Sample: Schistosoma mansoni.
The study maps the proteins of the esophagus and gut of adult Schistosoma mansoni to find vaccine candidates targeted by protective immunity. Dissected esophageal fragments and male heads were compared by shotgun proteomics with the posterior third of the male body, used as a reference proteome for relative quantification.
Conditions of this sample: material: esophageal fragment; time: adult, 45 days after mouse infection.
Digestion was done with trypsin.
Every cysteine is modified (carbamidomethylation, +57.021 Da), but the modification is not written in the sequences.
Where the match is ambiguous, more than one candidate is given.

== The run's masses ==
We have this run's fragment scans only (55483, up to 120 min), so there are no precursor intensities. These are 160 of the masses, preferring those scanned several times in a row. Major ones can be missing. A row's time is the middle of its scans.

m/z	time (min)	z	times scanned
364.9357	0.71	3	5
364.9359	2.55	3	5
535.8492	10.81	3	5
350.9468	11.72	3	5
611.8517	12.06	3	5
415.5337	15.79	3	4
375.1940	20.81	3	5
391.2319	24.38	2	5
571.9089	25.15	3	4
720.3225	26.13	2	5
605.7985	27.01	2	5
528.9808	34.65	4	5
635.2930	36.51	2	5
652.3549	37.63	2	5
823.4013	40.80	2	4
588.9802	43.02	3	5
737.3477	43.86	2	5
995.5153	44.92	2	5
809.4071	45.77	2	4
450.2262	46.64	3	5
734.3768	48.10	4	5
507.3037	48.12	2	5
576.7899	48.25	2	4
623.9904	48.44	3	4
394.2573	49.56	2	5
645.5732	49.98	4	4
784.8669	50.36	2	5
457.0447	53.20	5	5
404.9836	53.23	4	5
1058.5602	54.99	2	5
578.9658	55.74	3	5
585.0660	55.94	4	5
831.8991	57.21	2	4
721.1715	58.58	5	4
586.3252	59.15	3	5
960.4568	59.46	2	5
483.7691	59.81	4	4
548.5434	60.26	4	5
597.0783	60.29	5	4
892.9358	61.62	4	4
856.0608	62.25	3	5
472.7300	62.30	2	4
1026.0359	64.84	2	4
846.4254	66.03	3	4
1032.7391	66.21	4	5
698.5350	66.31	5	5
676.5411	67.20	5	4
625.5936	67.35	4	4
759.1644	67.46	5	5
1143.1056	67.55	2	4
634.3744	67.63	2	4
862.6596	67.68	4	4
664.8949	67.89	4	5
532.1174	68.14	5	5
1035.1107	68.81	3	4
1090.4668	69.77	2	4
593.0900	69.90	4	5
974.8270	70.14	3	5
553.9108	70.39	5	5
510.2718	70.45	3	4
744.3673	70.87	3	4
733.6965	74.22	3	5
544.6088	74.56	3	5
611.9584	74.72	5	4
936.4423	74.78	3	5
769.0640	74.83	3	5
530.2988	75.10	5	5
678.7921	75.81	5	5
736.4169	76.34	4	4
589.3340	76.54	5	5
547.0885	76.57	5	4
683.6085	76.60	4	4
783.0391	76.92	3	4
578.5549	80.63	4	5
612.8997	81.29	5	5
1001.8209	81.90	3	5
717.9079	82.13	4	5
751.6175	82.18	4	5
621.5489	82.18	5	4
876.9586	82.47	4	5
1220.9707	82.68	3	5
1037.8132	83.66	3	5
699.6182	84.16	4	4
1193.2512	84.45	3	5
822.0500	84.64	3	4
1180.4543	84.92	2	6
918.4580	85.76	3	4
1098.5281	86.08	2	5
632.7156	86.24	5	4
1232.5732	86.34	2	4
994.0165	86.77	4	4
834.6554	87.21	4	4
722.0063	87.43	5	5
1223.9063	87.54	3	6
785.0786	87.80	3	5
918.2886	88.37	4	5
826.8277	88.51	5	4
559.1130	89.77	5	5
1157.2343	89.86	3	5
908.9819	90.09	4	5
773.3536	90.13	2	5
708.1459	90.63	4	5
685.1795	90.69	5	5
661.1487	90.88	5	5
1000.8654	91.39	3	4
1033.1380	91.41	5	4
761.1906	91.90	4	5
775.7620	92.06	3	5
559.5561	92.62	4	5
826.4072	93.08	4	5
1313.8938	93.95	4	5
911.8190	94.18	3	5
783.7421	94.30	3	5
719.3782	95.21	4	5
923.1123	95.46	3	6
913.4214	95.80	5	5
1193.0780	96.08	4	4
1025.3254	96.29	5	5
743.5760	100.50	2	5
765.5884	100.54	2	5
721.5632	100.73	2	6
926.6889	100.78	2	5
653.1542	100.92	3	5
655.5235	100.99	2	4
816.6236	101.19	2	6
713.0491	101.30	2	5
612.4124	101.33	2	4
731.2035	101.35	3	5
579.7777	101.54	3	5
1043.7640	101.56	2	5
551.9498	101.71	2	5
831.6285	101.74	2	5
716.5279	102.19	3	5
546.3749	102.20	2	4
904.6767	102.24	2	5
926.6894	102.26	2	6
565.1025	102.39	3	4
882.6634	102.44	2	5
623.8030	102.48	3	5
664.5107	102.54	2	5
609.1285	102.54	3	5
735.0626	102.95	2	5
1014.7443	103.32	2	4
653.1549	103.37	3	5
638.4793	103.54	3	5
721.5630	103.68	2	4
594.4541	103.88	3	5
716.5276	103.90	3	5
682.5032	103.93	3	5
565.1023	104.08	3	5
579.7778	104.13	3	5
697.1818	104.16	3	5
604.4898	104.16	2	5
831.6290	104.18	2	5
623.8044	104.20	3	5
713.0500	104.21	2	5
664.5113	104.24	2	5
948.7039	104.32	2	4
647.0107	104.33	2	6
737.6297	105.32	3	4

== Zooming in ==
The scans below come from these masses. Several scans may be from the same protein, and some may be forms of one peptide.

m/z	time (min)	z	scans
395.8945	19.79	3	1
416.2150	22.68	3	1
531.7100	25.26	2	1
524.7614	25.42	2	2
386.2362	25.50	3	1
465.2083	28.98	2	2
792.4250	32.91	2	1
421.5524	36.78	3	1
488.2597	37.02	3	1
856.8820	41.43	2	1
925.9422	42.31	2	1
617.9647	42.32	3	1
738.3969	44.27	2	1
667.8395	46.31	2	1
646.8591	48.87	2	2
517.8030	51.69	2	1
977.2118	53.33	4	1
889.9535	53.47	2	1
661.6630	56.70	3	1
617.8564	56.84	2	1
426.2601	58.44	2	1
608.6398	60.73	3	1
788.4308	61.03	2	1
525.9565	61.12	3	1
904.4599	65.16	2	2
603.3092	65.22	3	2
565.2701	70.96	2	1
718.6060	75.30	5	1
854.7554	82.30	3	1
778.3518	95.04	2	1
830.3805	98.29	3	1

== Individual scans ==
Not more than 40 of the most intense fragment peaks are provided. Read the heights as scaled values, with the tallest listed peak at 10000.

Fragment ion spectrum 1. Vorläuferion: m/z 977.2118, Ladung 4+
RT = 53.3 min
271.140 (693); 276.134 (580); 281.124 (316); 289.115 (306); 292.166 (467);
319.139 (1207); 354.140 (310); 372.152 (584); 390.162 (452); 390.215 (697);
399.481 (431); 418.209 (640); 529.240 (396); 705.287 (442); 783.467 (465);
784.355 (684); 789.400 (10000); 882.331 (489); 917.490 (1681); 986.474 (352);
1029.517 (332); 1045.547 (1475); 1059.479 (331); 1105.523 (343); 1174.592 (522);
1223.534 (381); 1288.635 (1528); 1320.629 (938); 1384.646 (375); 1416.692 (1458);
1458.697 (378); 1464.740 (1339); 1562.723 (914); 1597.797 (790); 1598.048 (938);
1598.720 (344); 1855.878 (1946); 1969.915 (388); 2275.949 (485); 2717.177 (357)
Fragment ions:
789.400 → y6+
1855.878 → y14+
917.490 → y7+
1288.635 → y10+
1045.547 → y8+
1416.692 → y11+
319.139 → internal FGN
271.140 → internal GNV
418.209 → internal FGNV
372.152 → b4-H2O+
276.134 → internal QF
1174.592 → y9+
390.162 → b4+
705.287 → b7-NH3+
1598.720 → b15+
354.140 → internal THD
289.115 → b3+
Leading candidate: SSNTGQFGNVFQTTEVTHDYYLQNEQKPNQFQR
How sure: strong
Source protein: MFS domain-containing protein (A0A3Q0KP03)

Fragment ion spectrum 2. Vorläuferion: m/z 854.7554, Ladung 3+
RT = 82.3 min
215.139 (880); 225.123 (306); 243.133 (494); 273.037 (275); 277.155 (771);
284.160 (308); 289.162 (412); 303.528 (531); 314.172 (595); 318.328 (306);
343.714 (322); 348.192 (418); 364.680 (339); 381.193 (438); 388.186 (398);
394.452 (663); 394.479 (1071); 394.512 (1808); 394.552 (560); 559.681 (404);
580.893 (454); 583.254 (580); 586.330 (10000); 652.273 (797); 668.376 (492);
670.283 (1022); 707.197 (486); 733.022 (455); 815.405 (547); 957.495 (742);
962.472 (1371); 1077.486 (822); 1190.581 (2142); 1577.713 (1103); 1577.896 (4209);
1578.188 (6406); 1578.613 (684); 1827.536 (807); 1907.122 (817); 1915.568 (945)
Fragment ions:
586.330 → y5+
1190.581 → y10+
962.472 → y8+
670.283 → internal PPWSDS
215.139 → a2+
1077.486 → y9+
583.254 → internal PPWSD
815.405 → y7+
243.133 → b2+
381.193 → internal PPW
348.192 → internal YLA
289.162 → y2+
388.186 → b3-H2O+
225.123 → b2-H2O+
Leading candidate: ELYLAPPWSDSIIDFNDPSINR
How sure: strong
Source protein: Acetyl-CoA carboxylase (A0A3Q0KKN1)

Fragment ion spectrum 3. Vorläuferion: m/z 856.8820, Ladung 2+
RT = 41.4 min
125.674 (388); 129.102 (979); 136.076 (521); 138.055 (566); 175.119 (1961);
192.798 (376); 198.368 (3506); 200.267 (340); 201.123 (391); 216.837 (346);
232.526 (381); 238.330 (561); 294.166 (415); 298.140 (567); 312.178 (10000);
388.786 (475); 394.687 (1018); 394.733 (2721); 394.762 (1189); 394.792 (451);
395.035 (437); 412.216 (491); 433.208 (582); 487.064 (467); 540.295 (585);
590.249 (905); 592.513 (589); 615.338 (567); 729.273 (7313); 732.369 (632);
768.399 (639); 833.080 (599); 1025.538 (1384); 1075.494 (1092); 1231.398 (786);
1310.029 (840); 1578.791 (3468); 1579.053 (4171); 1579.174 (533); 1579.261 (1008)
Fragment ions: no ion series assigned
Leading candidate: none found

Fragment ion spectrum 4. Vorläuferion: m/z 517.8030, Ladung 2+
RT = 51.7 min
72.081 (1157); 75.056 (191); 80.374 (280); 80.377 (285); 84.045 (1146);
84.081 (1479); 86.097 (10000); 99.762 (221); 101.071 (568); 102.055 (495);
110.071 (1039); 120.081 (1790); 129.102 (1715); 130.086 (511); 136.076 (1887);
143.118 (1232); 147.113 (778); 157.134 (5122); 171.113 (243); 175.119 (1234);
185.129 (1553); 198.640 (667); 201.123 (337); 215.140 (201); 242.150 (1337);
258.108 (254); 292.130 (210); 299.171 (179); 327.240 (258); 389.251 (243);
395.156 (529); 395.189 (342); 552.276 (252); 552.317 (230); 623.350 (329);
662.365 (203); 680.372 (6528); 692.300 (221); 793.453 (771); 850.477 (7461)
Fragment ions:
86.097 → imm(L/I)
850.477 → y8+
680.372 → y6+
157.134 → a2+
136.076 → imm(Y)
185.129 → b2+
242.150 → b3+
175.119 → y1+
143.118 → internal IG-CO
793.453 → y7+
623.350 → y5+
389.251 → y3+
171.113 → internal IG
552.317 → y4+
292.130 → internal GAY
662.365 → y6-H2O+
215.140 → internal LT
299.171 → internal GIGA
Leading candidate: AIGIGAYLTR
How sure: very strong
Source protein: Acetyl-CoA carboxylase (A0A3Q0KKN1)

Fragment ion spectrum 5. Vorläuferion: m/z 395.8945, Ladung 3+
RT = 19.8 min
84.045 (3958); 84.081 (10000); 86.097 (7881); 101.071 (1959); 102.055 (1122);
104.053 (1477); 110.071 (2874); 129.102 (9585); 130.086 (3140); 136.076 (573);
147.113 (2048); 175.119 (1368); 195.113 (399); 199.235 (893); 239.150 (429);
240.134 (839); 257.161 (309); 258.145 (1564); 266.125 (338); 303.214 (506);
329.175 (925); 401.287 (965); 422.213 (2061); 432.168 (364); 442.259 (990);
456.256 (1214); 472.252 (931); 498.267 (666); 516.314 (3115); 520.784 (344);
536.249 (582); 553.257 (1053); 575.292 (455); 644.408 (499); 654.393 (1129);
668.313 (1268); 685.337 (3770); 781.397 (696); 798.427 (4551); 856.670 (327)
Fragment ions:
84.081 → imm(K-NH3)
129.102 → y1-H2O+
86.097 → imm(L/I)
798.427 → b6+
84.045 → imm(E-H2O)
685.337 → b5+
130.086 → y1-NH3+
147.113 → y1+
101.071 → imm(Q)
258.145 → y2-NH3+
668.313 → b5-NH3+
456.256 → b7++
102.055 → imm(E)
442.259 → b3+
781.397 → b6-NH3+
257.161 → y2-H2O+
Leading candidate: RRENELIQK
How sure: very strong
Source protein: Serine/arginine repetitive matrix protein 2 (A0A5K4F856)

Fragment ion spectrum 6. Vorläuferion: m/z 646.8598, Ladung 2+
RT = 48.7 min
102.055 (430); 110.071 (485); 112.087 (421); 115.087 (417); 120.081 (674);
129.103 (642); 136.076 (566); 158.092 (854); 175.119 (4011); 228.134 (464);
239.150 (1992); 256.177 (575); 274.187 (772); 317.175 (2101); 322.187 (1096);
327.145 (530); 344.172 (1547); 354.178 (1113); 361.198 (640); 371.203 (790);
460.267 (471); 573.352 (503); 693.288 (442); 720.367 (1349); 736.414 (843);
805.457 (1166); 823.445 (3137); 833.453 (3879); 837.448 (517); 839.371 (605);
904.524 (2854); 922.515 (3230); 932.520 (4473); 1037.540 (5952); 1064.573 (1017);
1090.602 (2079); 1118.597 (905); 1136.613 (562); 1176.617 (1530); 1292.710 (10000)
Fragment ions:
1292.710 → parent+
1037.540 → y8+
932.520 → b8+
175.119 → y1+
833.453 → b7+
922.515 → y7+
823.445 → y6+
904.524 → a8+
1090.602 → a9+
239.150 → b2-NH3+
344.172 → y2-NH3+
1176.617 → y9-NH3+
720.367 → b6+
805.457 → a7+
354.178 → b3-NH3+
1118.597 → b9+
158.092 → y1-NH3+
736.414 → y5+
371.203 → b3+
361.198 → y2+
256.177 → b2+
136.076 → imm(Y)
573.352 → y4+
460.267 → y3+
112.087 → imm(R-NH3)
Leading candidate: VRDVSYLVWR
How sure: very strong
Source protein: Sm 20.8 (Sm 20.8, P91804)

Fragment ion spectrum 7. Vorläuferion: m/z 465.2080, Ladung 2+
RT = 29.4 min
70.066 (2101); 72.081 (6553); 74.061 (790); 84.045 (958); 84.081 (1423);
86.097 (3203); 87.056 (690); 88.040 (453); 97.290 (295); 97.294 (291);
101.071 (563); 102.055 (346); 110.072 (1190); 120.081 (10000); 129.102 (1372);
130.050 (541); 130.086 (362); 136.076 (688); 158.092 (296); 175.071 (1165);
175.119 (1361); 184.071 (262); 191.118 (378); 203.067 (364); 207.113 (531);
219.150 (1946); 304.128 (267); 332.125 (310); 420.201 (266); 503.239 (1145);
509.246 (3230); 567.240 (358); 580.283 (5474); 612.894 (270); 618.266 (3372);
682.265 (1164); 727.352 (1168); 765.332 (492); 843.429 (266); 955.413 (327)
Fragment ions:
120.081 → imm(F)
580.283 → y5+
509.246 → y4+
175.119 → y1+
727.352 → y6+
175.071 → a2+
87.056 → imm(N)
136.076 → imm(Y)
88.040 → a1+
203.067 → b2+
332.125 → b3-H2O+
158.092 → y1-NH3+
Leading candidate: DSFAGNYR
How sure: very strong
Source protein: Serine/arginine repetitive matrix protein 2 (A0A5K4F856)

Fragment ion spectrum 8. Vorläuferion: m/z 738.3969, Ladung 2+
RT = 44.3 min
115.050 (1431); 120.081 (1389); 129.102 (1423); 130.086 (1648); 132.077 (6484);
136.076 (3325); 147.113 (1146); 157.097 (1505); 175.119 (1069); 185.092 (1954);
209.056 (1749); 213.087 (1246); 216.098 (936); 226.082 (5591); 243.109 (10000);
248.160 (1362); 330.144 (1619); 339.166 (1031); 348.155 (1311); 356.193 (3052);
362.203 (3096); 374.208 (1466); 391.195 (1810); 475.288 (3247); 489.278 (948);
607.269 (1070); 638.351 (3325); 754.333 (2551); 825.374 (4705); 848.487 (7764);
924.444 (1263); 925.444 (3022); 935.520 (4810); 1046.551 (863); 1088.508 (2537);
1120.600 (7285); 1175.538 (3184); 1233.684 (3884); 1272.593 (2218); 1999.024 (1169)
Fragment ions:
243.109 → b2+
848.487 → y7+
1120.600 → y10+
226.082 → b2-NH3+
935.520 → y8+
1233.684 → y11+
136.076 → imm(Y)
638.351 → y5+
475.288 → y4+
362.203 → y3+
356.193 → b3+
185.092 → internal SP
130.086 → y1-NH3+
157.097 → internal SP-CO
374.208 → internal PLY
129.102 → y1-H2O+
248.160 → y2+
147.113 → y1+
339.166 → b3-NH3+
216.098 → internal QS
1046.551 → y9-NH3+
Leading candidate: NQLGQSPLYLNTK
How sure: very strong
Source protein: MFS domain-containing protein (A0A3Q0KP03)
Apparently also in the isolation window: TTPSYVAFTDSER (2+), giving y1+ 175.119, y3+ 391.195, y5+ 607.269, y6+ 754.333, y7+ 825.374, y8+ 924.444

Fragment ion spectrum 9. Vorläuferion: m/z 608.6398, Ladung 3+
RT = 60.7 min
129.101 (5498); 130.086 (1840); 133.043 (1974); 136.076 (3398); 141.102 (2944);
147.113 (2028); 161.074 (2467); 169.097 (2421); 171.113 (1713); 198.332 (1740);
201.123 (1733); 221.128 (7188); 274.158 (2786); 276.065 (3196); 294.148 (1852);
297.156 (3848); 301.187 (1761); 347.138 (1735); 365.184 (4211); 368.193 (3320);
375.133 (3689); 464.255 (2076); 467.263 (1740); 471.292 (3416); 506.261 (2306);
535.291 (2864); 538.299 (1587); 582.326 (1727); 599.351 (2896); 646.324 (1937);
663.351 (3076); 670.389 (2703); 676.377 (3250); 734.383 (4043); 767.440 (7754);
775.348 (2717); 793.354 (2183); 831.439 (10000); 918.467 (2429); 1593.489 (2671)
Fragment ions:
831.439 → y8+
767.440 → y8-CH4SO+
221.128 → a2+
129.101 → y1-H2O+
365.184 → y3+
734.383 → y7+
297.156 → internal PAQ
375.133 → internal CDV
471.292 → y5-CH4SO+
368.193 → internal PAQA
663.351 → y6+
599.351 → y6-CH4SO+
535.291 → y5+
775.348 → b7-H2O+
670.389 → y7-CH4SO+
918.467 → y9+
793.354 → b7+
464.255 → y4+
147.113 → y1+
133.043 → imm(C(cam))
646.324 → y6-NH3+
294.148 → y2+
130.086 → y1-NH3+
301.187 → y3-CH4SO+
467.263 → internal PAQAV
538.299 → internal PAQAVA
Leading candidate: TFCDVLGLSPAQAVAM[Oxidation]K
How sure: very strong
Source protein: Sm 20.8 (Sm 20.8, P91804)

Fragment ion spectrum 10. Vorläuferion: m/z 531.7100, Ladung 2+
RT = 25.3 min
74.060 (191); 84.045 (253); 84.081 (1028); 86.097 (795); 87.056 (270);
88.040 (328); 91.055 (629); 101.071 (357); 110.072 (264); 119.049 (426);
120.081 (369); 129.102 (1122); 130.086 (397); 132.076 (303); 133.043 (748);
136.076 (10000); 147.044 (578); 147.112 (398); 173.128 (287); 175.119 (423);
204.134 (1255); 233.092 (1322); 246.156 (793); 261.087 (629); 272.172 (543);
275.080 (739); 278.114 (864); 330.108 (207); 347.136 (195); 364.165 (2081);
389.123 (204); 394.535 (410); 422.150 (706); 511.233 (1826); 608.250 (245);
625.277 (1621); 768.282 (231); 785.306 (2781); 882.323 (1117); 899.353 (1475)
Fragment ions:
136.076 → imm(Y)
785.306 → y6+
364.165 → y3+
511.233 → y4+
625.277 → y5+
899.353 → y7+
204.134 → y2+
129.102 → y1-H2O+
882.323 → y7-NH3+
84.081 → imm(K-NH3)
278.114 → b2+
133.043 → imm(C(cam))
275.080 → internal NC
422.150 → internal CNF
261.087 → b2-NH3+
147.112 → y1+
130.086 → y1-NH3+
120.081 → imm(F)
87.056 → imm(N)
608.250 → y5-NH3+
768.282 → y6-NH3+
389.123 → internal NCN
347.136 → y3-NH3+
Leading candidate: YNCNFCGK
How sure: very strong
Source protein: Large ribosomal subunit protein eL43 (O17307)

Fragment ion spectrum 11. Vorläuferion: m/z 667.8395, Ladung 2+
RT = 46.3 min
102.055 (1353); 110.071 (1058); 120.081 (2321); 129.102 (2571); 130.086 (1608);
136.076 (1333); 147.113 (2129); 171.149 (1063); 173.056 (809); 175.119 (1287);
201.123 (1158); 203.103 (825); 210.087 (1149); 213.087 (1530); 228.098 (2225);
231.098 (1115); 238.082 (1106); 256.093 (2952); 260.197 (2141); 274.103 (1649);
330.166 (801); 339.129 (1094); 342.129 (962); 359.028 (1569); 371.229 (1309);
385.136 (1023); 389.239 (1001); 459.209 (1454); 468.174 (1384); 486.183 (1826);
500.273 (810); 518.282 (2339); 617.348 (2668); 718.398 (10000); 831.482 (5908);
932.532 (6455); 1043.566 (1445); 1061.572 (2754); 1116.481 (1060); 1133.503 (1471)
Fragment ions:
718.398 → y6+
932.532 → y8+
831.482 → y7+
256.093 → b3-H2O+
1061.572 → y9+
617.348 → y5+
129.102 → y1-H2O+
518.282 → y4+
260.197 → y2+
147.113 → y1+
486.183 → b5-H2O+
274.103 → b3+
130.086 → y1-NH3+
213.087 → internal TE-H2O
459.209 → internal TVEE
1043.566 → y9-H2O+
102.055 → imm(E)
371.229 → y3-H2O+
201.123 → internal TV
231.098 → internal TE
385.136 → b4-H2O+
389.239 → y3+
203.103 → internal TE-CO
500.273 → y4-H2O+
173.056 → b2+
330.166 → internal TVE
Leading candidate: DGTETITVEELK
How sure: very strong
Source protein: Sm 20.8 (Sm 20.8, P91804)

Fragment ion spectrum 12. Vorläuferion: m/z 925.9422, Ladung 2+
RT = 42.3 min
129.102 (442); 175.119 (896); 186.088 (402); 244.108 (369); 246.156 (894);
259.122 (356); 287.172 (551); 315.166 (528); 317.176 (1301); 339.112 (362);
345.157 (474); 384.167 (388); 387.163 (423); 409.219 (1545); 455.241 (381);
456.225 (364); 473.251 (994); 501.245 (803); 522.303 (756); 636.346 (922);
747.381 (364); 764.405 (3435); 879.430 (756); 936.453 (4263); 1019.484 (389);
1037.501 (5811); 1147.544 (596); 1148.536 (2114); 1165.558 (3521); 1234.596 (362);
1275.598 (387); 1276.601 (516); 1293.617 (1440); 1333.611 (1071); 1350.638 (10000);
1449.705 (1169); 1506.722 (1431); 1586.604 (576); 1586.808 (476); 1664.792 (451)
Fragment ions:
1350.638 → y12+
1037.501 → y9+
936.453 → y8+
1165.558 → y10+
764.405 → y6+
1148.536 → y10-NH3+
409.219 → y3+
1293.617 → y11+
1506.722 → y14+
1449.705 → y13+
1333.611 → y12-NH3+
473.251 → a5+
636.346 → y5+
175.119 → y1+
246.156 → y2+
501.245 → b5+
522.303 → y4+
879.430 → y7+
1147.544 → y10-H2O+
315.166 → internal GTGV
1276.601 → y11-NH3+
345.157 → b3+
1664.792 → y16+
186.088 → internal GQ
1019.484 → y9-H2O+
384.167 → b4-H2O+
1275.598 → y11-H2O+
244.108 → b2+
747.381 → y6-NH3+
Leading candidate: WGTGVGQQTGDQNLYAR
How sure: very strong
Source protein: MFS domain-containing protein (A0A3Q0KP03)

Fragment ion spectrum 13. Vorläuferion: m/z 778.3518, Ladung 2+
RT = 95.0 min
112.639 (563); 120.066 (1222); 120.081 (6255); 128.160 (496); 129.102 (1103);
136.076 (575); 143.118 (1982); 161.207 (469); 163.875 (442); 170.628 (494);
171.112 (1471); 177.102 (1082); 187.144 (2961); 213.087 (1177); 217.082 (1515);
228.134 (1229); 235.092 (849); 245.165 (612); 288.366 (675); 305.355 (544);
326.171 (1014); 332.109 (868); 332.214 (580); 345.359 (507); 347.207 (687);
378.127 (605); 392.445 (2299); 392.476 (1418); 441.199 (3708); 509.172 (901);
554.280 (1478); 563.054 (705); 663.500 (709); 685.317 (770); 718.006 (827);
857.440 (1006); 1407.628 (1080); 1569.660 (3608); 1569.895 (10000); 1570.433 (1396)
Fragment ions:
120.081 → imm(F)
441.199 → internal PDLD
143.118 → a2+
217.082 → y2-H2O+
554.280 → internal PDLDI
171.112 → b2+
228.134 → b3+
120.066 → y1+
326.171 → internal PDL
509.172 → internal MFDD
332.109 → y3-H2O+
235.092 → y2+
378.127 → internal FDD
Leading candidate: GLGFPDLDIMFDDT
How sure: moderate
Source protein: U6 snRNA-associated Sm-like protein LSm1 (LSM1, A0A3Q0KFD4), if the peptide is right

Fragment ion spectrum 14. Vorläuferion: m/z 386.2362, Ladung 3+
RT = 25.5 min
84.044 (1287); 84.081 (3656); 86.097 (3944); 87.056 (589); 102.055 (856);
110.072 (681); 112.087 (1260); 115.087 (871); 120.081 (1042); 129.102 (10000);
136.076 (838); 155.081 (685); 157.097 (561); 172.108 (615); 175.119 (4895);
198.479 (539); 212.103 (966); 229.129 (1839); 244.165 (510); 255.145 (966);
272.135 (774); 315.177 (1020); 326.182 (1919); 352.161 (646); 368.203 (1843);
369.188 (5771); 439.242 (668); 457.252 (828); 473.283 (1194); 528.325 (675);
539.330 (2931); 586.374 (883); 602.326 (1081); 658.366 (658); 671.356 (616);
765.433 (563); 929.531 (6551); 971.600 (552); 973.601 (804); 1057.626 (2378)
Fragment ions:
929.531 → y8+
175.119 → y1+
84.081 → imm(K-NH3)
539.330 → y5+
1057.626 → y9+
326.182 → y3-NH3+
112.087 → imm(R-NH3)
120.081 → imm(F)
255.145 → y2-NH3+
172.108 → y3++
765.433 → y7-NH3+
Leading candidate: VKFSRPVAPR
How sure: very strong
Source protein: 40S ribosomal protein S26 (G4VPM7)

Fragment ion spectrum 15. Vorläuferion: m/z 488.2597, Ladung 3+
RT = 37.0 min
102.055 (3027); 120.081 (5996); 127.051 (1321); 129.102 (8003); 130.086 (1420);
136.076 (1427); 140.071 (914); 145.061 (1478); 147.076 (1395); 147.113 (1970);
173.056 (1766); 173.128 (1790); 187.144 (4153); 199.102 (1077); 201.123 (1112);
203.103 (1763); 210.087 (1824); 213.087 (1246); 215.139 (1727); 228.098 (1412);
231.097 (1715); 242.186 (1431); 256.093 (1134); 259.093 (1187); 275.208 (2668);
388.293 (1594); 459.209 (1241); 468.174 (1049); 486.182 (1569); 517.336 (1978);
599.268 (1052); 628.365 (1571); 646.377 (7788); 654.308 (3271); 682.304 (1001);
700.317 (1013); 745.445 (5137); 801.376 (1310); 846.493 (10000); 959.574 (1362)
Compared with scan 11, this peptide measures about 128.09 Da heavier. Shared peaks include scan 11's b2+ and y1+. Shifted by that mass: scan 11's y2+ to 388.293 (y3+ here), y3+ to 517.336 (y4+ here), y4+ to 646.377 (y5+ here), y5+ to 745.445 (y6+ here), y6+ to 846.493 (y7+ here).
Fragment ions:
846.493 → y7+
129.102 → y1-H2O+
646.377 → y5+
745.445 → y6+
187.144 → internal TI-CO
102.055 → imm(E)
275.208 → y2+
517.336 → y4+
147.113 → y1+
173.128 → internal TV-CO
173.056 → b2+
203.103 → internal TE-CO
215.139 → internal TI
231.097 → internal TE
388.293 → y3+
628.365 → y5-H2O+
486.182 → b5-H2O+
145.061 → a2+
242.186 → internal LK
130.086 → y1-NH3+
959.574 → y8+
213.087 → internal TE-H2O
459.209 → internal TVEE
259.093 → internal EE
256.093 → b3-H2O+
201.123 → internal TV
599.268 → b6-H2O+
700.317 → b7-H2O+
Leading candidate: DGTETITVEELKK
How sure: very strong
Source protein: Sm 20.8 (Sm 20.8, P91804)

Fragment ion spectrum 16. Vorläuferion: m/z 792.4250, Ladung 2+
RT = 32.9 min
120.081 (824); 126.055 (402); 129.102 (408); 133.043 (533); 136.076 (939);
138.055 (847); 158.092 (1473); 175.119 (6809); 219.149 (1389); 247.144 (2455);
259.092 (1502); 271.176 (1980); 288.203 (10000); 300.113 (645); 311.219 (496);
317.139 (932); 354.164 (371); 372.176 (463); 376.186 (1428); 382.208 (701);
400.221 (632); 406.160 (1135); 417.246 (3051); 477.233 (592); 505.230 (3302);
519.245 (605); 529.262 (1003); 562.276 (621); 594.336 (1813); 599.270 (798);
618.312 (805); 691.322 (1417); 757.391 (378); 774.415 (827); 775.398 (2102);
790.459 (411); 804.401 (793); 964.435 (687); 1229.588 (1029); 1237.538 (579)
Fragment ions: no ion series assigned
Leading candidate: no peptide assigned
Part of the spectrum fits: CRPGQYQCSSGECIEQQMR (3+), giving y1+ 175.119, b2+ 317.139, y4+ 562.276, b5+ 599.270, y5+ 691.322, y6+ 804.401, y7+ 964.435, y10+ 1237.538

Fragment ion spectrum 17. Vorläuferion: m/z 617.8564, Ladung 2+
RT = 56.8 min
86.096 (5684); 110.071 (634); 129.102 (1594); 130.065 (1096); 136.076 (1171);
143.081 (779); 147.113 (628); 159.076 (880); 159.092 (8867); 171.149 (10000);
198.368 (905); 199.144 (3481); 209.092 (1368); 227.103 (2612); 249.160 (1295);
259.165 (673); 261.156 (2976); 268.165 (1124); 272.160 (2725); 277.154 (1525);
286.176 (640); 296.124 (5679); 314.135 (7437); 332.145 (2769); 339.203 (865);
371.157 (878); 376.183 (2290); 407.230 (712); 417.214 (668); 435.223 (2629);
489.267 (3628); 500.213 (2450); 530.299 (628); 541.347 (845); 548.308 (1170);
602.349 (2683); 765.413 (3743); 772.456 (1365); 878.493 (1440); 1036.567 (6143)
Fragment ions:
171.149 → a2+
1036.567 → y9+
86.096 → imm(L/I)
765.413 → y6+
489.267 → y4+
199.144 → b2+
261.156 → y2+
272.160 → internal SAL
602.349 → y5+
435.223 → internal SALY
376.183 → y3+
129.102 → y1-H2O+
277.154 → internal LY
878.493 → y7+
249.160 → internal LY-CO
136.076 → imm(Y)
268.165 → b3-H2O+
159.076 → internal SA
339.203 → b4-H2O+
286.176 → b3+
147.113 → y1+
Leading candidate: VVSALYILDNK
How sure: very strong
Source protein: Putative clathrin coat assembly protein ap-1 (A0A3Q0KGX2)

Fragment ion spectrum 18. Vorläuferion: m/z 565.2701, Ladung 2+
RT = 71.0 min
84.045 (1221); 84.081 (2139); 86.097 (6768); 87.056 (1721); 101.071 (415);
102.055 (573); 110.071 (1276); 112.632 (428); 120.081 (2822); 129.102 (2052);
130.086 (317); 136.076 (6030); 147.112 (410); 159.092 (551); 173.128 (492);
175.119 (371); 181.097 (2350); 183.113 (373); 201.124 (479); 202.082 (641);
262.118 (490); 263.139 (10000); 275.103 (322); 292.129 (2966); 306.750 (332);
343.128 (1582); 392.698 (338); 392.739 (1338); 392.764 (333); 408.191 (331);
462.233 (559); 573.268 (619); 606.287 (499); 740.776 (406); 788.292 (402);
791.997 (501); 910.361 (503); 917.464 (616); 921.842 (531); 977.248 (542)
Fragment ions:
263.139 → y2+
86.097 → imm(L/I)
136.076 → imm(Y)
292.129 → b2+
120.081 → imm(F)
87.056 → imm(N)
84.045 → imm(Q-NH3)
202.082 → internal SN
462.233 → internal LSNF
606.287 → b5+
173.128 → internal LS-CO
262.118 → internal NF
201.124 → internal LS
101.071 → imm(Q)
183.113 → internal LS-H2O
275.103 → b2-NH3+
Leading candidate: YQLSNFNPF
How sure: strong
Source protein: Putative hiv-1 rev binding protein, hrbl (G4V8H9)

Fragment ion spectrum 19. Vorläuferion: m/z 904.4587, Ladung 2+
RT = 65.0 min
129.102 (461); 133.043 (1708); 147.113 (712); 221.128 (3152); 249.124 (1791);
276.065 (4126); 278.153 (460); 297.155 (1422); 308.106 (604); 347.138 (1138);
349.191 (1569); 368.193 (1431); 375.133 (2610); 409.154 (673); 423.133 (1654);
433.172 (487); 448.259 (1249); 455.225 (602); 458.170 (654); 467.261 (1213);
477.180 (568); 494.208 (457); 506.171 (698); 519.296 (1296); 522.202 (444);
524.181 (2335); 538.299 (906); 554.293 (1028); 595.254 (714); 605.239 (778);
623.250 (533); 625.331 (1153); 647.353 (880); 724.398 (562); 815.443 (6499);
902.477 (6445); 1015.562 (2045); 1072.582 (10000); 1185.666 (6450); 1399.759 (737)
Relative to scan 9, the neutral mass is about 15.99 Da lighter. The peaks in common include scan 9's y1+. Moved by the same mass: that scan's y2+ to 278.153, y3+ to 349.191, y4+ to 448.259, y5+ to 519.296, y6+ to 647.353.
Fragment ions:
1072.582 → y11+
815.443 → y8+
1185.666 → y12+
902.477 → y9+
276.065 → internal CD
221.128 → a2+
375.133 → internal CDV
524.181 → b4+
1015.562 → y10+
249.124 → b2+
133.043 → imm(C(cam))
423.133 → internal FCD
349.191 → y3+
368.193 → internal PAQA
297.155 → internal PAQ
519.296 → y5+
448.259 → y4+
467.261 → internal PAQAV
538.299 → internal PAQAVA
647.353 → y6+
605.239 → b5-H2O+
1399.759 → y14+
595.254 → a5+
147.113 → y1+
506.171 → b4-H2O+
409.154 → b3+
308.106 → internal FC
623.250 → b5+
129.102 → y1-H2O+
278.153 → y2+
522.202 → internal FCDV
Leading candidate: TFCDVLGLSPAQAVAMK
How sure: very strong
Source protein: Sm 20.8 (Sm 20.8, P91804)

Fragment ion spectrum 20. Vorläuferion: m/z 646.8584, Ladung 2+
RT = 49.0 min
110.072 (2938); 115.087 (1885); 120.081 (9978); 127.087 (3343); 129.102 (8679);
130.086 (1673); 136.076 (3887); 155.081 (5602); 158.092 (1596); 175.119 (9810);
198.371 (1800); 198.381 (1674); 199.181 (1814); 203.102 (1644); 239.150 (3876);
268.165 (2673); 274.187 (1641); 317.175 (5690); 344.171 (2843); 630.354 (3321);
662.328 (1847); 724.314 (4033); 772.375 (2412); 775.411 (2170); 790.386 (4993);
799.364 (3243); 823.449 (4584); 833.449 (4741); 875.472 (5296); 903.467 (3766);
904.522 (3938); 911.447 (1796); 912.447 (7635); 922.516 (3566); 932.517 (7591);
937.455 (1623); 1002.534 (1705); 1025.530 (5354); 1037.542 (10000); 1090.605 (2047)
The same precursor as scan 6 and at about the same time. Shared peaks include scan 6's b7+, b8+, y1+, y6+, y7+ and y8+.
Fragment ions:
1037.542 → y8+
175.119 → y1+
932.517 → b8+
833.449 → b7+
823.449 → y6+
904.522 → a8+
136.076 → imm(Y)
239.150 → b2-NH3+
922.516 → y7+
344.171 → y2-NH3+
158.092 → y1-NH3+
Leading candidate: VRDVSYLVWR
How sure: very strong
Source protein: Sm 20.8 (Sm 20.8, P91804)

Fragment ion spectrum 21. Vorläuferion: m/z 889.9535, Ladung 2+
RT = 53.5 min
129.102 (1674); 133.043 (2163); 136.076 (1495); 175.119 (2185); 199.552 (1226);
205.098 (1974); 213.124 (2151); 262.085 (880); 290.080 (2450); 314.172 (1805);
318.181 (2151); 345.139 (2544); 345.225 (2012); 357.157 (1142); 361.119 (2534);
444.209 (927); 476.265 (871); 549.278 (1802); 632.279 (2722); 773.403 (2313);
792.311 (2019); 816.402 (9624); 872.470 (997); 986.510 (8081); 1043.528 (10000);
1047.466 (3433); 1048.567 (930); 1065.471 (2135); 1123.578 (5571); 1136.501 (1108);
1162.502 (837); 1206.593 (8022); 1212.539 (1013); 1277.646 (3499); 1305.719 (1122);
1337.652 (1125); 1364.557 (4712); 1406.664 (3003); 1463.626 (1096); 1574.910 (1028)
Fragment ions:
986.510 → y8+
1123.578 → y9+
345.139 → internal TQD
773.403 → y6+
175.119 → y1+
213.124 → b2+
345.225 → y3+
314.172 → b3+
1337.652 → y11+
872.470 → y7+
444.209 → internal VTQD
Leading candidate: [Acetyl]-AVTQDVHNVNWQLGR
How sure: very strong
Source protein: Acetyl-CoA carboxylase (A0A3Q0KKN1)
Apparently also in the isolation window: GFLVSDDGVVCPECAR (2+), giving b2+ 205.098, b3+ 318.181, y5+ 632.279, y6+ 792.311, y9+ 1047.466, y10+ 1162.502, y12+ 1364.557, y13+ 1463.626

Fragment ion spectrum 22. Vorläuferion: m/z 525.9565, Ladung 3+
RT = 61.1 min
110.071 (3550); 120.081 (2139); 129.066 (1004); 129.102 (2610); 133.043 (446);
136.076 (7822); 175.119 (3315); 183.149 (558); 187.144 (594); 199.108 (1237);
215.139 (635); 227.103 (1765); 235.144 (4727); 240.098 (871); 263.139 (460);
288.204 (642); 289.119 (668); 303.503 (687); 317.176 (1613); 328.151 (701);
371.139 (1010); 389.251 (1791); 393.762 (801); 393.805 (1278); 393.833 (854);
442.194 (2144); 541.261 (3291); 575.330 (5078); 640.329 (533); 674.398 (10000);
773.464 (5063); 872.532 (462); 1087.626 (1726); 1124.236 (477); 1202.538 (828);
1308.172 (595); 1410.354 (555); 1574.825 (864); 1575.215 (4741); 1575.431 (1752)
Fragment ions:
674.398 → y5+
136.076 → imm(Y)
575.330 → y4+
773.464 → y6+
235.144 → a2+
175.119 → y1+
541.261 → internal PETNV
442.194 → internal PETN
389.251 → y3+
227.103 → internal PE
1087.626 → y9+
199.108 → internal PE-CO
328.151 → internal PET
288.204 → y2+
215.139 → internal TI
187.144 → internal TI-CO
640.329 → internal PETNVV
872.532 → y7+
263.139 → b2+
Leading candidate: YVPETNVVVWTIR
How sure: very strong
Source protein: Putative clathrin coat assembly protein ap-1 (A0A3Q0KGX2)

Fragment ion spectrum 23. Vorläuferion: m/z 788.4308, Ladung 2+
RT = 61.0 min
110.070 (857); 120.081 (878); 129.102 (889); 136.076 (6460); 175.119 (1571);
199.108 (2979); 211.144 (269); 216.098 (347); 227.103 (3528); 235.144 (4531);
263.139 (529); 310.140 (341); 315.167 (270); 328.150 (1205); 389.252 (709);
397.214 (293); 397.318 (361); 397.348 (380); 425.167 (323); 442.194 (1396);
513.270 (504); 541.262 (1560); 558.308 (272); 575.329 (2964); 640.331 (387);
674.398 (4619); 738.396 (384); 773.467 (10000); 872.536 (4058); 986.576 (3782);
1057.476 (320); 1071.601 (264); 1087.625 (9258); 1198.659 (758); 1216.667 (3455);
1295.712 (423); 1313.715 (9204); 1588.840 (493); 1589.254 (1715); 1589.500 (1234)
Same neutral mass as scan 22, in a different charge state and at about the same time. The peaks in common include scan 22's b2+, y1+, y3+, y4+, y5+, y6+, y7+ and y9+.
Fragment ions:
773.467 → y6+
1087.625 → y9+
1313.715 → y11+
136.076 → imm(Y)
674.398 → y5+
235.144 → a2+
872.536 → y7+
986.576 → y8+
227.103 → internal PE
1216.667 → y10+
199.108 → internal PE-CO
575.329 → y4+
175.119 → y1+
541.262 → internal PETNV
442.194 → internal PETN
328.150 → internal PET
1198.659 → y10-H2O+
389.252 → y3+
263.139 → b2+
1295.712 → y11-H2O+
640.331 → internal PETNVV
216.098 → internal TN
310.140 → internal PET-H2O
558.308 → y4-NH3+
315.167 → internal TNV
Leading candidate: YVPETNVVVWTIR
How sure: very strong
Source protein: Putative clathrin coat assembly protein ap-1 (A0A3Q0KGX2)

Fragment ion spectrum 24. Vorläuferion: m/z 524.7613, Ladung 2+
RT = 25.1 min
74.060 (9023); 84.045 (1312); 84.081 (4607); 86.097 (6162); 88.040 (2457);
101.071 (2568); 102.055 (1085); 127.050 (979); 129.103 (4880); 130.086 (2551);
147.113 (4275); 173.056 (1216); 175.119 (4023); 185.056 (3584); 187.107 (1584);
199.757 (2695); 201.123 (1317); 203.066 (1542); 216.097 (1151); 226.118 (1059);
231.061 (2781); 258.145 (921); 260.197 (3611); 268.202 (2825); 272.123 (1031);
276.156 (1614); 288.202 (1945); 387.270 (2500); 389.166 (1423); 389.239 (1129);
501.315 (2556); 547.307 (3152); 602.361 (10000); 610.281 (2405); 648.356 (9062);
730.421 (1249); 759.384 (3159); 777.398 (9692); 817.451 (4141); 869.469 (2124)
Fragment ions:
777.398 → y7+
648.356 → y6+
74.060 → imm(T)
86.097 → imm(L/I)
129.103 → y1-H2O+
84.081 → imm(K-NH3)
147.113 → y1+
759.384 → y7-H2O+
547.307 → y5+
130.086 → y1-NH3+
88.040 → imm(D)
276.156 → y2+
389.166 → internal ETSA
84.045 → imm(E-H2O)
173.056 → b2+
389.239 → y3+
102.055 → imm(E)
272.123 → b3+
258.145 → y2-H2O+
Leading candidate: GDVETSAIEK
How sure: very strong
Source protein: Putative clathrin coat assembly protein ap-1 (A0A3Q0KGX2)

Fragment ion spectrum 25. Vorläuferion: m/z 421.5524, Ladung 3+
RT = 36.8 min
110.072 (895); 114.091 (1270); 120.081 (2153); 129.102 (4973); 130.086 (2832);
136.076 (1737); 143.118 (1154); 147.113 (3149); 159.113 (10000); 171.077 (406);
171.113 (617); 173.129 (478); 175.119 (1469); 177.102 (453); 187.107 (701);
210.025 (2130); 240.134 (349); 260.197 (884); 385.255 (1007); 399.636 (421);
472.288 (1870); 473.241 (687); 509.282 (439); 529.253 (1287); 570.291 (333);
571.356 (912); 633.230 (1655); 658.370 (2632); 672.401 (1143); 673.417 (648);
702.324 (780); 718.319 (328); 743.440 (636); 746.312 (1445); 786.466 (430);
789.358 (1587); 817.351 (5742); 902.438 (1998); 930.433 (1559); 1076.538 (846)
Fragment ions:
159.113 → a2+
129.102 → y1-H2O+
147.113 → y1+
130.086 → y1-NH3+
260.197 → y2+
1076.538 → y9+
187.107 → b2+
Leading candidate: SVDMDRDLALK
How sure: strong
Source protein: MFS domain-containing protein (A0A3Q0KP03)

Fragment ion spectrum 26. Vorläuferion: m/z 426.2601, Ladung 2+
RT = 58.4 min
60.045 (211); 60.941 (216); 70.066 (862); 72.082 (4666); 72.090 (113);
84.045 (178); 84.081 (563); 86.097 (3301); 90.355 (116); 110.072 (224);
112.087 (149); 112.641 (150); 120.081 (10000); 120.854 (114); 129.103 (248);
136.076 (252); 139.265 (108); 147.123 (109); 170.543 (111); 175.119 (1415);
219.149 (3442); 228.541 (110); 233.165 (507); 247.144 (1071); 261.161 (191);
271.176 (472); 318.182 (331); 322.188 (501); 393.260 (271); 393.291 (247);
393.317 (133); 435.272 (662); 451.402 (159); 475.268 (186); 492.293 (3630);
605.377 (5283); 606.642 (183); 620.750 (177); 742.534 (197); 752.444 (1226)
Fragment ions:
120.081 → imm(F)
605.377 → y5+
72.082 → imm(V)
492.293 → y4+
219.149 → a2+
86.097 → imm(L/I)
175.119 → y1+
752.444 → y6+
247.144 → b2+
435.272 → y3+
233.165 → internal FI-CO
271.176 → y2-NH3+
318.182 → internal FIG
261.161 → internal FI
475.268 → y4-NH3+
112.087 → imm(R-NH3)
Leading candidate: VFIGFLR
How sure: very strong
Source protein: U6 snRNA-associated Sm-like protein LSm1 (LSM1, A0A3Q0KFD4)

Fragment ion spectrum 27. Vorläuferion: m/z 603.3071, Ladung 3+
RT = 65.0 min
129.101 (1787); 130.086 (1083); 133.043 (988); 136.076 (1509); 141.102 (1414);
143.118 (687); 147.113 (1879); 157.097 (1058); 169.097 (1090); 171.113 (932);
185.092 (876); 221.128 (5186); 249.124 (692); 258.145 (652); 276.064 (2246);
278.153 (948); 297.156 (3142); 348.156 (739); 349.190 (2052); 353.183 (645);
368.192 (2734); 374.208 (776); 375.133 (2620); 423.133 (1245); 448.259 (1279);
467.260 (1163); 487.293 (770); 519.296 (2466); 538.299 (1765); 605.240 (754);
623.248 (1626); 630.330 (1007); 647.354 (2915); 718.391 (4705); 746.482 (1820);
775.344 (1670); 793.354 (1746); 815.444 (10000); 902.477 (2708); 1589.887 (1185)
The same neutral mass as scan 19, in a different charge state and at about the same time. The peaks in common include scan 19's y1+, y2+, y3+, y4+, y5+, y6+, y8+ and y9+.
Fragment ions:
815.444 → y8+
221.128 → a2+
718.391 → y7+
297.156 → internal PAQ
647.354 → y6+
368.192 → internal PAQA
902.477 → y9+
375.133 → internal CDV
519.296 → y5+
276.064 → internal CD
349.190 → y3+
147.113 → y1+
129.101 → y1-H2O+
538.299 → internal PAQAVA
793.354 → b7+
775.344 → b7-H2O+
623.248 → b5+
141.102 → internal PA-CO
448.259 → y4+
423.133 → internal FCD
467.260 → y14+++
169.097 → internal PA
130.086 → y1-NH3+
157.097 → internal SP-CO
630.330 → y6-NH3+
133.043 → imm(C(cam))
278.153 → y2+
171.113 → internal LG
185.092 → internal SP
605.240 → b5-H2O+
249.124 → b2+
143.118 → internal LG-CO
258.145 → internal GLS
Leading candidate: TFCDVLGLSPAQAVAMK
How sure: very strong
Source protein: Sm 20.8 (Sm 20.8, P91804)

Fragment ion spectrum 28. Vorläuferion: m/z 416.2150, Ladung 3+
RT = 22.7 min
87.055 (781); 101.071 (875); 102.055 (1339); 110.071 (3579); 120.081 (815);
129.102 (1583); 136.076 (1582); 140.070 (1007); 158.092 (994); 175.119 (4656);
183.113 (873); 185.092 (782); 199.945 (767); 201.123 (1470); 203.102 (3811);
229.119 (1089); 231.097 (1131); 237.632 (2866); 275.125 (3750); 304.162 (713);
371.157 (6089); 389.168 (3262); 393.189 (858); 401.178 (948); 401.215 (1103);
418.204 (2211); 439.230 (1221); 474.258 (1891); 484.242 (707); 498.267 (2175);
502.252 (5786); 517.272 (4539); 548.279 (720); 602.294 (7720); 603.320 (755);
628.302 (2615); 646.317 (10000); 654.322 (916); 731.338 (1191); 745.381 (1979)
Fragment ions:
646.317 → y5+
371.157 → b3-H2O+
502.252 → b4+
175.119 → y1+
517.272 → y4+
275.125 → b2+
110.071 → imm(H)
389.168 → b3+
628.302 → y5-H2O+
418.204 → y3+
745.381 → y6+
474.258 → a4+
201.123 → internal VE-CO
102.055 → imm(E)
229.119 → internal VE
158.092 → y1-NH3+
401.178 → y3-NH3+
87.055 → imm(N)
304.162 → y2+
484.242 → b4-H2O+
Leading candidate: HHNIVEVNER
How sure: very strong
Source protein: Serine/arginine repetitive matrix protein 2 (A0A5K4F856)

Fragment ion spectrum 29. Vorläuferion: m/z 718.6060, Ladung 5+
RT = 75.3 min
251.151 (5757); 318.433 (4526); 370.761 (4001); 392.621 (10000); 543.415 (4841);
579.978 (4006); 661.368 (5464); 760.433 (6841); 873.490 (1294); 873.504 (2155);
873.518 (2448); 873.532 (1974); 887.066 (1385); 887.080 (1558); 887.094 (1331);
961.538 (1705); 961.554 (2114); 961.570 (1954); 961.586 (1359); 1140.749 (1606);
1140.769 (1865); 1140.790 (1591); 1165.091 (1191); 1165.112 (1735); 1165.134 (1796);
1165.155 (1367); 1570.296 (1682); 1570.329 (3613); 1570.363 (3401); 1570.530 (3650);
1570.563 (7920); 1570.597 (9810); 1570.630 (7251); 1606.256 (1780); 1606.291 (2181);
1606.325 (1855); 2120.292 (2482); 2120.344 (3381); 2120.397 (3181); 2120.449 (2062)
Fragment ions:
760.433 → b7+
251.151 → b2+
661.368 → b6+
873.518 → b8+
961.554 → y9+
873.490 → y8-NH3+
Leading candidate: LHPDVVVIYEQLPLDRQVAISNKAIELLTSSK
How sure: weak
Source protein: Sm 20.8 (Sm 20.8, P91804), if the peptide is right

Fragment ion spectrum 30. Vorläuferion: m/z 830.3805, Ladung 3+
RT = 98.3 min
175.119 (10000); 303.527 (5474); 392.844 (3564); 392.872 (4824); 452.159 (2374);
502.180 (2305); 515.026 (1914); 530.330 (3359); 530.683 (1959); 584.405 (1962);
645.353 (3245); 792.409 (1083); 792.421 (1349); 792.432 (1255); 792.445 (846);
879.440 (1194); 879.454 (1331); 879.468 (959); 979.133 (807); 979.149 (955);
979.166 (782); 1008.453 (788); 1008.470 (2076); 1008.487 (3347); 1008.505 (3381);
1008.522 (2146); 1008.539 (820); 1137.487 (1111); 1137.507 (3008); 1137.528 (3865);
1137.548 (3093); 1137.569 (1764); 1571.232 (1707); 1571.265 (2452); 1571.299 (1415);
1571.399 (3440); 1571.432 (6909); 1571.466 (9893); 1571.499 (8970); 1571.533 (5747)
Fragment ions:
175.119 → y1+
1008.505 → y8+
530.330 → y4+
645.353 → y5+
1137.548 → y9+
792.421 → y6+
879.454 → y7+
Leading candidate: MGGMTAFNSLNDLEESFDELIR
How sure: strong
Source protein: Acetyl-CoA carboxylase (A0A3Q0KKN1)

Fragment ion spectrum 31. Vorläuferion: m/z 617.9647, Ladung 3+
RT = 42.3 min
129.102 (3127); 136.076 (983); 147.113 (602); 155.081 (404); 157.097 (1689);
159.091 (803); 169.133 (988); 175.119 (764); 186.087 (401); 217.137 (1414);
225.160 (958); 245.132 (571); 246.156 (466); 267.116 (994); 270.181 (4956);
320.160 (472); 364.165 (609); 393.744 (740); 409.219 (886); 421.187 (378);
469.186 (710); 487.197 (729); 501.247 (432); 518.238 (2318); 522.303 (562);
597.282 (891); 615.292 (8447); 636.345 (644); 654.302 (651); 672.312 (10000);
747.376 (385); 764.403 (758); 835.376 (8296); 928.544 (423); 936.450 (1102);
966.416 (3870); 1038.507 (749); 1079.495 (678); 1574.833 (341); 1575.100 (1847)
Fragment ions:
936.450 → y8+
136.076 → imm(Y)
409.219 → y3+
159.091 → imm(W)
175.119 → y1+
764.403 → y6+
636.345 → y5+
522.303 → y4+
246.156 → y2+
501.247 → b5+
747.376 → y6-NH3+
Leading candidate: WGTGVGQQTGDQNLYAR with an M+1 precursor
How sure: strong
Source protein: MFS domain-containing protein (A0A3Q0KP03)

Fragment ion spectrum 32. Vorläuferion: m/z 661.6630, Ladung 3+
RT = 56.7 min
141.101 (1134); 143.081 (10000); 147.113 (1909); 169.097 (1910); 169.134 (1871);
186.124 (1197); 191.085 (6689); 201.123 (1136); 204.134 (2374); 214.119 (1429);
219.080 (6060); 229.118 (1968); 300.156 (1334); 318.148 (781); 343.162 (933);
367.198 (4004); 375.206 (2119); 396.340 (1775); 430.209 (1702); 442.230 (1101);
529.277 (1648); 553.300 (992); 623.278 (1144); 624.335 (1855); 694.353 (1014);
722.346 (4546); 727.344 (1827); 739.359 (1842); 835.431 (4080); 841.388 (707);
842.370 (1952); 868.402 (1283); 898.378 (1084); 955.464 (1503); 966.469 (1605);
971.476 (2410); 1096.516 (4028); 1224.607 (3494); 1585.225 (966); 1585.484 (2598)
Fragment ions:
143.081 → internal AA
191.085 → a2+
219.080 → b2+
1096.516 → y10+
367.198 → y3+
1224.607 → y11+
204.134 → y2+
229.118 → internal VE
147.113 → y1+
624.335 → y6+
739.359 → y7+
214.119 → internal AAA
300.156 → internal VEA
868.402 → y8+
186.124 → y2-H2O+
201.123 → internal VE-CO
553.300 → y5+
343.162 → internal EAAA
318.148 → b3+
Leading candidate: SMVEAAAVKDLEDASVYGK
How sure: very strong
Source protein: 40S ribosomal protein S26 (G4VPM7)
Apparently also in the isolation window: LAGHEDVIMPVPAFNVINGGSHAGNK (4+), giving b6+ 623.278, b7+ 722.346, y8+ 727.344, b8+ 835.431, y9+ 841.388, b9+ 966.469

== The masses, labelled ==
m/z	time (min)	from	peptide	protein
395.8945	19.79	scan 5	RRENELIQK	Serine/arginine repetitive matrix protein 2 (A0A5K4F856)
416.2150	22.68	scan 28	HHNIVEVNER	Serine/arginine repetitive matrix protein 2 (A0A5K4F856)
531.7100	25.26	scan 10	YNCNFCGK	Large ribosomal subunit protein eL43 (O17307)
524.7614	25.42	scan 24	GDVETSAIEK	Putative clathrin coat assembly protein ap-1 (A0A3Q0KGX2)
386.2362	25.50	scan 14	VKFSRPVAPR	40S ribosomal protein S26 (G4VPM7)
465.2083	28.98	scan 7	DSFAGNYR	Serine/arginine repetitive matrix protein 2 (A0A5K4F856)
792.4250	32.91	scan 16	no label	-
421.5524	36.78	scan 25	SVDMDRDLALK	MFS domain-containing protein (A0A3Q0KP03)
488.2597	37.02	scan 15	DGTETITVEELKK	Sm 20.8
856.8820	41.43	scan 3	no label	-
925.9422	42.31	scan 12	WGTGVGQQTGDQNLYAR	MFS domain-containing protein (A0A3Q0KP03)
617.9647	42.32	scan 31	WGTGVGQQTGDQNLYAR with an M+1 precursor	MFS domain-containing protein (A0A3Q0KP03)
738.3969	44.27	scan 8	NQLGQSPLYLNTK	MFS domain-containing protein (A0A3Q0KP03)
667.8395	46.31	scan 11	DGTETITVEELK	Sm 20.8
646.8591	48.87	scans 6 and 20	VRDVSYLVWR	Sm 20.8
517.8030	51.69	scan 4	AIGIGAYLTR	Acetyl-CoA carboxylase (A0A3Q0KKN1)
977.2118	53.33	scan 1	SSNTGQFGNVFQTTEVTHDYYLQNEQKPNQFQR	MFS domain-containing protein (A0A3Q0KP03)
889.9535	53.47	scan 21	[Acetyl]-AVTQDVHNVNWQLGR	Acetyl-CoA carboxylase (A0A3Q0KKN1)
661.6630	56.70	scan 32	SMVEAAAVKDLEDASVYGK	40S ribosomal protein S26 (G4VPM7)
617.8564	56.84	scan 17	VVSALYILDNK	Putative clathrin coat assembly protein ap-1 (A0A3Q0KGX2)
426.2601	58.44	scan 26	VFIGFLR	LSM1
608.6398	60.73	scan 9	TFCDVLGLSPAQAVAM[Oxidation]K	Sm 20.8
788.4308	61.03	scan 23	YVPETNVVVWTIR	Putative clathrin coat assembly protein ap-1 (A0A3Q0KGX2)
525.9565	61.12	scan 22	YVPETNVVVWTIR	Putative clathrin coat assembly protein ap-1 (A0A3Q0KGX2)
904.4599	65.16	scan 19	TFCDVLGLSPAQAVAMK	Sm 20.8
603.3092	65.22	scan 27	TFCDVLGLSPAQAVAMK	Sm 20.8
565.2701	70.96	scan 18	YQLSNFNPF	Putative hiv-1 rev binding protein, hrbl (G4V8H9)
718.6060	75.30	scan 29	LHPDVVVIYEQLPLDRQVAISNKAIELLTSSK (uncertain)	Sm 20.8, if the peptide is right
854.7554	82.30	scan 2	ELYLAPPWSDSIIDFNDPSINR	Acetyl-CoA carboxylase (A0A3Q0KKN1)
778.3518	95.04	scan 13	GLGFPDLDIMFDDT (uncertain)	LSM1, if the peptide is right
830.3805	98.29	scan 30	MGGMTAFNSLNDLEESFDELIR	Acetyl-CoA carboxylase (A0A3Q0KKN1)

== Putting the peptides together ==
- Scans 1, 8, 12, 25 and 31: 4 peptides of MFS domain-containing protein (A0A3Q0KP03). These scans cover residues 174-184, 187-199, 212-228 and 696-728 of its 729 residues.
- Scans 2, 4, 21 and 30: 4 peptides of Acetyl-CoA carboxylase (A0A3Q0KKN1). These scans cover residues 2-16, 445-466, 1390-1411 and 2085-2094 of its 2923 residues.
- Scans 5, 7 and 28: 3 peptides of Serine/arginine repetitive matrix protein 2 (A0A5K4F856). These scans cover residues 147-155, 365-374 and 387-394 of its 723 residues.
- Scans 6, 9, 11, 15, 19, 20 and 27: 4 peptides of Sm 20.8 (Sm 20.8, P91804). These scans cover residues 14-26, 57-73 and 163-172 of its 181 residues. Scan 29 may belong here too.
- Scans 14 and 32: 2 peptides of 40S ribosomal protein S26 (G4VPM7). These scans cover residues 43-61 and 104-113 of its 114 residues.
- Scans 17, 22, 23 and 24: 3 peptides of Putative clathrin coat assembly protein ap-1 (A0A3Q0KGX2). These scans cover residues 2-12, 23-32 and 333-345 of its 423 residues.